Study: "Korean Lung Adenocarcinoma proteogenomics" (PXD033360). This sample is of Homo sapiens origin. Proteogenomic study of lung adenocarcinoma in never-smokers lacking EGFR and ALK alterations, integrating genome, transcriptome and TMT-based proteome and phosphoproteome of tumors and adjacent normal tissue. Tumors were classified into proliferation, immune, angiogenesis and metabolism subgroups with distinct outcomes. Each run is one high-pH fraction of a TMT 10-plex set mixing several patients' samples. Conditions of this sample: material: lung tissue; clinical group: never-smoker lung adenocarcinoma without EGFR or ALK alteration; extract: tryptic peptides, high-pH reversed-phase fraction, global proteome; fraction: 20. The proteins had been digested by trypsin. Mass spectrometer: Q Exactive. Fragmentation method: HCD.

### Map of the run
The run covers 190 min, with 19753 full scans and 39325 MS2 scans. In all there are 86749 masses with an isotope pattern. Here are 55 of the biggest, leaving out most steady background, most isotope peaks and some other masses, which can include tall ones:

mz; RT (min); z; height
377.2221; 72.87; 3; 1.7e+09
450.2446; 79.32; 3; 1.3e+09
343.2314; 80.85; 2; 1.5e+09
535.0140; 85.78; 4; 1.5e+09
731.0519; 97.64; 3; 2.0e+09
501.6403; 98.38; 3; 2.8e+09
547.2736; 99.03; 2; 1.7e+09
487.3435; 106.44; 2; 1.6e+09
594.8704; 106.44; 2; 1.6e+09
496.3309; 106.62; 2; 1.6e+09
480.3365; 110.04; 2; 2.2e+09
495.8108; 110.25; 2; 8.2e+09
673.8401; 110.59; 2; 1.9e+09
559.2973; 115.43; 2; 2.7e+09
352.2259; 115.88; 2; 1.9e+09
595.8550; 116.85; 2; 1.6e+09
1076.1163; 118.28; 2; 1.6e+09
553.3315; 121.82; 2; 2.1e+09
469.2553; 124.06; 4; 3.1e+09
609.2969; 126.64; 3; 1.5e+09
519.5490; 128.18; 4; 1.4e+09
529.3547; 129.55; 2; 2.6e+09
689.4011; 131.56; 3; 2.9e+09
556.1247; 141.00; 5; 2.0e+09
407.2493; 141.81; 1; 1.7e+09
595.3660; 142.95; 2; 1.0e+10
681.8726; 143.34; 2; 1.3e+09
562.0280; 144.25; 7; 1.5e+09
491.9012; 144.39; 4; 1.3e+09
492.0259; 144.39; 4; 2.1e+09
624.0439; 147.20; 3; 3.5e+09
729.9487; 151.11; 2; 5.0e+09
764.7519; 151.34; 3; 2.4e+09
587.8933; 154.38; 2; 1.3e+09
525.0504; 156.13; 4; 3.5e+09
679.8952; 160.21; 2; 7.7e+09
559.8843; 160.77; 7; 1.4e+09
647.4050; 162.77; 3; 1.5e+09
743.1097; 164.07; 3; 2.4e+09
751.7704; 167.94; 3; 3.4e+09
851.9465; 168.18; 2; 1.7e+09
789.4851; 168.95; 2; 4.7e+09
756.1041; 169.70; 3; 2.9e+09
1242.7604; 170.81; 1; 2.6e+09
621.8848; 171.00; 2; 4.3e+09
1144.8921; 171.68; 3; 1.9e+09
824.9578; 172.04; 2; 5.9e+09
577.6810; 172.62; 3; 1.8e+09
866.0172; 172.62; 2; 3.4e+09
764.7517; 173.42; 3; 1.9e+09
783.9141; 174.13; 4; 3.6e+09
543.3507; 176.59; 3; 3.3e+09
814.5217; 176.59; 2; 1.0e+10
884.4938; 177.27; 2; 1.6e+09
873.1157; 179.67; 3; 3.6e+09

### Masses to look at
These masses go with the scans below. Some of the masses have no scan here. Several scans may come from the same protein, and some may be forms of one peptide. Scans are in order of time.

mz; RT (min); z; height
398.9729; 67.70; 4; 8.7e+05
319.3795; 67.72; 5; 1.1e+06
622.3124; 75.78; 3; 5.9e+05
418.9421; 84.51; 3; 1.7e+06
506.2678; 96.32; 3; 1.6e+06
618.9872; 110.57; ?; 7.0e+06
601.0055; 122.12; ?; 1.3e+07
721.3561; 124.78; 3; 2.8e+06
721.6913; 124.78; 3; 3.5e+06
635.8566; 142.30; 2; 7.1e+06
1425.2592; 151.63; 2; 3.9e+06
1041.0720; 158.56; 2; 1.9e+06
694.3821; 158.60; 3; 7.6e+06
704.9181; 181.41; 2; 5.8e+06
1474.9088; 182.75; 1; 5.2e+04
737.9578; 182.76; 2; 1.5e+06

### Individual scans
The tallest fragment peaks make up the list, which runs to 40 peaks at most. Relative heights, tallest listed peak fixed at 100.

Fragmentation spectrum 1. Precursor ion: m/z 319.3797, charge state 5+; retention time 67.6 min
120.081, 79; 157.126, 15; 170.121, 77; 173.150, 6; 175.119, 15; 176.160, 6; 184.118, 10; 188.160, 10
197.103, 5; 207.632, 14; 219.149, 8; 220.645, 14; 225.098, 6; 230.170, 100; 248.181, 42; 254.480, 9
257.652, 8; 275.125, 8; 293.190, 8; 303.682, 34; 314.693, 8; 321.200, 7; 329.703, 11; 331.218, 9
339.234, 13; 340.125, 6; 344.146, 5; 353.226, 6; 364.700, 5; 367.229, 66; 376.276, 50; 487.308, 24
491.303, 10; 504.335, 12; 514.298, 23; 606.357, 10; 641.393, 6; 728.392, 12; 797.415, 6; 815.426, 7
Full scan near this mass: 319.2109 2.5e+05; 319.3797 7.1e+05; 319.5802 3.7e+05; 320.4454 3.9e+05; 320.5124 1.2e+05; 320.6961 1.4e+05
Sequence: (tmt)-HFVDSHHQK(tmt)
P(correct): 99%
Alternatives: none in contention
Annotated peaks: 230.170 cleaved tag, 120.081 imm(F), 367.229 b1, 376.276 y1, 487.308 y2-NH3, 514.298 b2, 339.234 a1, 504.335 y2, 728.392 b4, 184.118 b1++, 275.125 int HH, 257.652 b2++, 815.426 b5, 321.200 y3++, 641.393 y3, 225.098 int SH, 797.415 b5-H2O, 340.125 int DSH, 197.103 int SH-CO, 364.700 b4++

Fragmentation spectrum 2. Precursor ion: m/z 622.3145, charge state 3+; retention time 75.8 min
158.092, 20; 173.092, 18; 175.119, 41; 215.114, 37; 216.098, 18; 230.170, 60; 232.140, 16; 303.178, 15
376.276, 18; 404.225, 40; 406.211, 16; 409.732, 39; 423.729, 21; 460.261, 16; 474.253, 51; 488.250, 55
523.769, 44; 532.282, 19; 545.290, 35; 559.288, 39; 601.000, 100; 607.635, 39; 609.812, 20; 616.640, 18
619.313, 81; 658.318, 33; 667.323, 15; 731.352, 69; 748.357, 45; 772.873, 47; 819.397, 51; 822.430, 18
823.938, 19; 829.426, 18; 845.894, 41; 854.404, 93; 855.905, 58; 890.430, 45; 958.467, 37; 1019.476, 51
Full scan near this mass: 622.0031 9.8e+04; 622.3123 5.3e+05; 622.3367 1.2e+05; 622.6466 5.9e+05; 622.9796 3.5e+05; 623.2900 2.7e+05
Sequence: (tmt)-TERTEEAAESQTAGR
P(correct): 99%
Alternatives: none in contention
Annotated peaks: 619.313 y6, 731.352 b11++, 230.170 cleaved tag, 488.250 b6++, 1019.476 y10, 819.397 y8, 772.873 b12-H2O++, 748.357 y7, 890.430 y9, 523.769 b7++, 175.119 y1, 404.225 y4, 559.288 b8++, 215.114 y2-NH3, 958.467 b6-NH3, 658.318 b10-H2O++, 423.729 b5++, 158.092 y1-NH3, 532.282 y5, 173.092 int TA, 829.426 b5-NH3, 216.098 int SQ, 616.640 prec-NH3+++, 460.261 b2, 232.140 y2, 667.323 b10++, 303.178 y3

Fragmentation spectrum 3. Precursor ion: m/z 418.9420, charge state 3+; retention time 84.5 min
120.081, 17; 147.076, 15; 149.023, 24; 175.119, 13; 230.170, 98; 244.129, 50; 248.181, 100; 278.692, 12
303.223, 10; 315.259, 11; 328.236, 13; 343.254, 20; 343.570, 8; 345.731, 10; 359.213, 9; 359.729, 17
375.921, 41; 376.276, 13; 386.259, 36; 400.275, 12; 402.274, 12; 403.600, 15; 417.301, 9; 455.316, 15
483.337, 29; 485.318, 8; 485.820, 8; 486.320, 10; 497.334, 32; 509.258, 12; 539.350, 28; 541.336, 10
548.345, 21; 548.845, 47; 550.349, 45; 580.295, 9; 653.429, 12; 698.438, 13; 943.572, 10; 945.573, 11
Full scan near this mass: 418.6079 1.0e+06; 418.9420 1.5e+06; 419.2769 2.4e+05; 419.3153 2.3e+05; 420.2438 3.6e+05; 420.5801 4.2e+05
Sequence: (tmt)-LGRPK(tmt)PQ with an M+1 precursor
P(correct): 99%
Alternatives: none in contention
Annotated peaks: 230.170 cleaved tag, 244.129 y2, 497.334 b5-NH3++, 539.350 b3-NH3, 343.254 b1, 147.076 y1, 698.438 y4, 653.429 b4, 400.275 b2, 278.692 b3++, 315.259 a1

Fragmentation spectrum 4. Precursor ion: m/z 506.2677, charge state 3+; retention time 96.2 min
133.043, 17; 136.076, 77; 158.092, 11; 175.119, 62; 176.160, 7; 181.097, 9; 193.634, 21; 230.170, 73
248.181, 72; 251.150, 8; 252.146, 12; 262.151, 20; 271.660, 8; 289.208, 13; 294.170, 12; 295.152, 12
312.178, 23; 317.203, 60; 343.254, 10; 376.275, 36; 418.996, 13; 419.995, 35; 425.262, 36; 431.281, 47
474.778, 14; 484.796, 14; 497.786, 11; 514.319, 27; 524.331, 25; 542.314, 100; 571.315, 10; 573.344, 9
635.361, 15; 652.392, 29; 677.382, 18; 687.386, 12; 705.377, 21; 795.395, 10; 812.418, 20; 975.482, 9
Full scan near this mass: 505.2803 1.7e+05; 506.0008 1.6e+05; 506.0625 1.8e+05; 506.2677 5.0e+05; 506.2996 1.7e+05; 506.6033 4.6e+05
Sequence: (tmt)-SPQYC(cam)QVIHR
P(correct): 99%
Alternatives: none in contention
Annotated peaks: 542.314 b3, 136.076 imm(Y), 230.170 cleaved tag, 175.119 y1, 317.203 b1, 425.262 y3, 652.392 y5, 514.319 a3, 524.331 y4, 312.178 y2, 705.377 b4, 812.418 y6, 677.382 a4, 133.043 imm(C(cam)), 635.361 y5-NH3, 289.208 a1, 295.152 y2-NH3, 294.170 y2-H2O, 158.092 y1-NH3, 795.395 y6-NH3, 975.482 y7, 251.150 int IH

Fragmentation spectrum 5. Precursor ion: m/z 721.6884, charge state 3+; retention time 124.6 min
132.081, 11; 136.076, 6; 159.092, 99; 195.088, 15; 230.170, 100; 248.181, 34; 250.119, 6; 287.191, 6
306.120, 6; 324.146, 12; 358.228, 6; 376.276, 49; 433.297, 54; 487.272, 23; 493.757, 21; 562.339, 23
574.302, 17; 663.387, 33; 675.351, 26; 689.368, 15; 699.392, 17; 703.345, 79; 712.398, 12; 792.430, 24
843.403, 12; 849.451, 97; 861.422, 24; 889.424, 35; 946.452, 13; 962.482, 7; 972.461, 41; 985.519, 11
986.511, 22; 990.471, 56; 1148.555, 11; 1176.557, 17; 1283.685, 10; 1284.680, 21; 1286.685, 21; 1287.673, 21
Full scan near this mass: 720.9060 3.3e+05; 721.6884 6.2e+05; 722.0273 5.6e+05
Sequence: (tmt)-GAESEWTWHGETEGK(tmt) with an M+1 precursor
P(correct): 99%
Alternatives: none in contention
Annotated peaks: 230.170 cleaved tag, 159.092 imm(W), 849.451 y6, 703.345 b5, 990.471 b7, 433.297 y2, 376.276 y1, 972.461 b7-H2O, 889.424 b6, 663.387 y4, 675.351 a5, 792.430 y5, 487.272 b3, 562.339 y3, 986.511 y7, 493.757 y7++, 574.302 b4, 1176.557 b8, 195.088 int HG, 324.146 int WH, 1148.555 a8, 962.482 a7, 358.228 b2, 287.191 b1

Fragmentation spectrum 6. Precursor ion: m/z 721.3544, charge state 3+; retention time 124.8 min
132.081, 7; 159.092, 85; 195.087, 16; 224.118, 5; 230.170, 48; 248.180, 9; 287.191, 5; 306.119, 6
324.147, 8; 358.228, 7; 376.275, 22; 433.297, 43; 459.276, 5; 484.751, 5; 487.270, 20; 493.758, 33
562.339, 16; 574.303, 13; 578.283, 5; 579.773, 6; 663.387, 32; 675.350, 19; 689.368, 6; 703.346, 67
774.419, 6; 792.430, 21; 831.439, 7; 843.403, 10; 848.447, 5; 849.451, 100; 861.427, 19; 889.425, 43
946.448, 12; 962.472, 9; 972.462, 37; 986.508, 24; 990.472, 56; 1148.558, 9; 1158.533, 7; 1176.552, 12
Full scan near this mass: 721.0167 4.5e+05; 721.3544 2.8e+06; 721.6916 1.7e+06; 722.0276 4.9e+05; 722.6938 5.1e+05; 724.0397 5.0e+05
Sequence: (tmt)-GAESEWTWHGETEGK(tmt)
P(correct): 99%
Alternatives: none in contention
Annotated peaks: 849.451 y6, 159.092 imm(W), 703.346 b5, 990.472 b7, 230.170 cleaved tag, 433.297 y2, 889.425 b6, 972.462 b7-H2O, 493.758 y7++, 663.387 y4, 986.508 y7, 376.275 y1, 792.430 y5, 487.270 b3, 675.350 a5, 861.427 a6, 562.339 y3, 195.087 int HG, 574.303 b4, 1176.552 b8, 1148.558 a8, 962.472 a7, 324.147 int WH, 1158.533 b8-H2O, 358.228 b2, 831.439 y6-H2O, 774.419 y5-H2O, 484.751 y7-H2O++, 459.276 a3, 578.283 y8-NH3++, 287.191 b1

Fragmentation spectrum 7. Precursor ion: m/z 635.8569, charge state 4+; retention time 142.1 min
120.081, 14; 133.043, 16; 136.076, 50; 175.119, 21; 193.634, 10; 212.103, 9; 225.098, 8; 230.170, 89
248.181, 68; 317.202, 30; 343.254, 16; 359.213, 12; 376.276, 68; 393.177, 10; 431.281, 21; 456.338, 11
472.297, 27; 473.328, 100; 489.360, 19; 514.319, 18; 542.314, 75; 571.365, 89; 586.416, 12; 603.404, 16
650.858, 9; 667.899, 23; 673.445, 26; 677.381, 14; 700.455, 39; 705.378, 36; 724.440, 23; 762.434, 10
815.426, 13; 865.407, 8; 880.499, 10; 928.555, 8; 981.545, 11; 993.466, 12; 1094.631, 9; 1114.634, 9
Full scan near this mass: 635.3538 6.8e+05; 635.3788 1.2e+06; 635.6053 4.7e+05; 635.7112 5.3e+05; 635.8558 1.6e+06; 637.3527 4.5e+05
Sequence: (tmt)-SPQYC(cam)QVIHRLPMPNLK(tmt) with an M+1 precursor
P(correct): 99%
Alternatives: none in contention
Annotated peaks: 230.170 cleaved tag, 542.314 b3, 376.276 y1, 136.076 imm(Y), 700.455 y4, 705.378 b4, 317.202 b1, 724.440 y10++, 667.899 y9++, 489.360 y2, 514.319 a3, 603.404 y3, 133.043 imm(C(cam)), 677.381 a4, 993.466 b6, 928.555 y6, 865.407 b5

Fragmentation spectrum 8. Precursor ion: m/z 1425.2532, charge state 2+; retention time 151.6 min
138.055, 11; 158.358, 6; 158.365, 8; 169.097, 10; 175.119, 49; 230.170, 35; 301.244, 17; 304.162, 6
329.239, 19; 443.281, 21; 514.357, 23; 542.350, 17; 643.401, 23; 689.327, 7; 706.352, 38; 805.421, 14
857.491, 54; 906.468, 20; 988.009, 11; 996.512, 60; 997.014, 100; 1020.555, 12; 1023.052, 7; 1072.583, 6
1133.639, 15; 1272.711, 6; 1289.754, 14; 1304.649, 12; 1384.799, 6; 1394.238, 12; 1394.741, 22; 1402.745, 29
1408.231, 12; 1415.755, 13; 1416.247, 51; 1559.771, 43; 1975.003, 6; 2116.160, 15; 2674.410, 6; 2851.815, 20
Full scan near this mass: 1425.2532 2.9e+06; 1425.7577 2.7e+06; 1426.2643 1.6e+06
Sequence: (tmt)-VNVTVDYIRPASPATETVPAFSER with an M+1 precursor
P(correct): 99%
Alternatives: none in contention
Annotated peaks: 997.014 y18++ isotope, 996.512 y18++, 857.491 b6, 1416.247 prec-NH3++, 175.119 y1, 1559.771 y15, 706.352 y6, 230.170 cleaved tag, 643.401 b4, 514.357 a3, 443.281 b2, 906.468 y8, 329.239 b1, 542.350 b3, 301.244 a1, 1133.639 b8, 805.421 y7, 1289.754 b9, 1415.755 prec-H2O++, 1020.555 b7, 1304.649 y12, 988.009 y18-NH3++, 169.097 int PA, 689.327 y6-NH3, 304.162 y2, 1272.711 b9-NH3, 1975.003 y18-NH3, 2674.410 b23

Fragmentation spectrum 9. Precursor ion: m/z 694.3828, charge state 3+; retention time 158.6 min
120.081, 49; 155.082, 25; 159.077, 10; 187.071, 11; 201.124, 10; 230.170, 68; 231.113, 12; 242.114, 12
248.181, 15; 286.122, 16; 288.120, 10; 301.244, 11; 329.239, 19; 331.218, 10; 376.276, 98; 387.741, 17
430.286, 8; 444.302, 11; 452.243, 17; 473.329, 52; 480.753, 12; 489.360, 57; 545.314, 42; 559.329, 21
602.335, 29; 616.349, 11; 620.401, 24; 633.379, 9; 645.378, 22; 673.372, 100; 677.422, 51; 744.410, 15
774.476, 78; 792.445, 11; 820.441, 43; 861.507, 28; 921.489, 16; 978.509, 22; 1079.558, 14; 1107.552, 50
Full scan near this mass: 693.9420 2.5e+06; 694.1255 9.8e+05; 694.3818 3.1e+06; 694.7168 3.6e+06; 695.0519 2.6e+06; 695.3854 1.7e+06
Sequence: (tmt)-VTN(deam)GAFTGEISPGMIK(tmt)
P(correct): 99%
Alternatives: none in contention
Annotated peaks: 673.372 b5, 376.276 y1, 774.476 y5, 230.170 cleaved tag, 489.360 y2, 677.422 y4, 1107.552 b9, 120.081 imm(F), 820.441 b6, 545.314 b3, 602.335 b4, 861.507 y6, 155.082 int PG, 620.401 y3, 645.378 a5, 978.509 b8, 329.239 b1, 387.741 y5++, 921.489 b7, 286.122 int PGM, 1079.558 a9, 242.114 int SPG, 792.445 a6, 187.071 int GE, 301.244 a1, 159.077 int TG, 288.120 int TGE, 201.124 int IS, 430.286 b2

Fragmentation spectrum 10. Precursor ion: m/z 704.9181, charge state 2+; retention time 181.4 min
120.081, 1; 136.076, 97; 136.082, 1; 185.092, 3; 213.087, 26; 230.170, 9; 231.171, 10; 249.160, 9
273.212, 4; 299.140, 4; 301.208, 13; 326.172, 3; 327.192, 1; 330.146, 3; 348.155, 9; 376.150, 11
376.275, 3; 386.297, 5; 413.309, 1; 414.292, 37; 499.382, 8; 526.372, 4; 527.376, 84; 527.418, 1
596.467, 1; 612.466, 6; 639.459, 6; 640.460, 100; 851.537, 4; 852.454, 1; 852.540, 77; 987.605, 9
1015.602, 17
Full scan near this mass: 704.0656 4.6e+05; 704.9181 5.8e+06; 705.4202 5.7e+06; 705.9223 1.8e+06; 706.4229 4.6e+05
Sequence: (tmt)-ALLLPDYYLV
P(correct): 99%
Alternatives: none in contention
Annotated peaks: 640.460 b4, 136.076 imm(Y), 527.376 b3, 852.540 b6, 414.292 b2, 213.087 int PD, 1015.602 b7, 301.208 b1, 376.150 int PDY, 231.171 y2, 987.605 a7, 230.170 cleaved tag, 499.382 a3, 612.466 a4, 386.297 a2, 273.212 a1, 185.092 int PD-CO, 326.172 int LPD

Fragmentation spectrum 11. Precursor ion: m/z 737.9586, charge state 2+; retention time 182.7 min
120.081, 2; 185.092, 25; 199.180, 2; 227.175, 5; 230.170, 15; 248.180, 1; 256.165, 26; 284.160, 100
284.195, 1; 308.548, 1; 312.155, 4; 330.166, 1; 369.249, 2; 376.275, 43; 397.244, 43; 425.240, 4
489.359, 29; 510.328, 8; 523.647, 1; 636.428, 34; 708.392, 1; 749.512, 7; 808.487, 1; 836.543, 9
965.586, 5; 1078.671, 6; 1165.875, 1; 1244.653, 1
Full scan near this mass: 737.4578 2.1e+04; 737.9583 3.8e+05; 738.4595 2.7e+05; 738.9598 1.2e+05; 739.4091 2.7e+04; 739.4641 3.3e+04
Sequence: (ac)-AAVILESIFLK(tmt)
P(correct): 99%
Alternatives: none in contention
Annotated peaks: 284.160 b3, 397.244 b4, 376.275 y1, 636.428 y3, 489.359 y2, 256.165 a3, 185.092 b2, 230.170 cleaved tag, 836.543 y5, 510.328 b5, 749.512 y4, 1078.671 y7, 965.586 y6, 227.175 int IL, 312.155 int LES-H2O, 199.180 int IL-CO, 120.081 imm(F), 369.249 a4, 330.166 int LES, 708.392 b7-H2O, 284.195 int AVI

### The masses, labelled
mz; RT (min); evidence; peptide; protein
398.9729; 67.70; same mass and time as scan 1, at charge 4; (tmt)-HFVDSHHQK(tmt); SND1
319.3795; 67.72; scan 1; (tmt)-HFVDSHHQK(tmt); SND1
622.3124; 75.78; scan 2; (tmt)-TERTEEAAESQTAGR; APOBR
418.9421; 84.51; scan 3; (tmt)-LGRPK(tmt)PQ with an M+1 precursor; APOBR
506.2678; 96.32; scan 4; (tmt)-SPQYC(cam)QVIHR; SELENBP1
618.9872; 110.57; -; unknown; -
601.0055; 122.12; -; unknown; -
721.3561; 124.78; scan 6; (tmt)-GAESEWTWHGETEGK(tmt); APOBR
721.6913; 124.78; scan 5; (tmt)-GAESEWTWHGETEGK(tmt) with an M+1 precursor; APOBR
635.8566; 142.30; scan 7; (tmt)-SPQYC(cam)QVIHRLPMPNLK(tmt) with an M+1 precursor; SELENBP1
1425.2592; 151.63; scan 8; (tmt)-VNVTVDYIRPASPATETVPAFSER with an M+1 precursor; SND1
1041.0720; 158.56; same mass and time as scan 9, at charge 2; (tmt)-VTN(deam)GAFTGEISPGMIK(tmt); TPI1
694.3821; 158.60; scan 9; (tmt)-VTN(deam)GAFTGEISPGMIK(tmt); TPI1
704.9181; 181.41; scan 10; (tmt)-ALLLPDYYLV; SND1
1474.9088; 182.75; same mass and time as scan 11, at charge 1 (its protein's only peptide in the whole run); (ac)-AAVILESIFLK(tmt); BTK (rests on one peptide)
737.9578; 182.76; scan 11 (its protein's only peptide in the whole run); (ac)-AAVILESIFLK(tmt); BTK (rests on one peptide)

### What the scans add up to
- Scans 1, 8 and 10: 3 peptides of Staphylococcal nuclease domain-containing protein 1 (SND1, Q7KZF4). These scans cover residues 185-193, 210-219 and 415-438 of its 910 residues.
- Scans 2, 3, 5 and 6: 3 peptides of Apolipoprotein B receptor (APOBR, Q0VD83). These scans cover residues 195-209, 433-447 and 1091-1097 of its 1097 residues.
- Scans 4 and 7: 2 peptides of Methanethiol oxidase (SELENBP1, Q13228). These scans cover residues 53-69 of its 472 residues.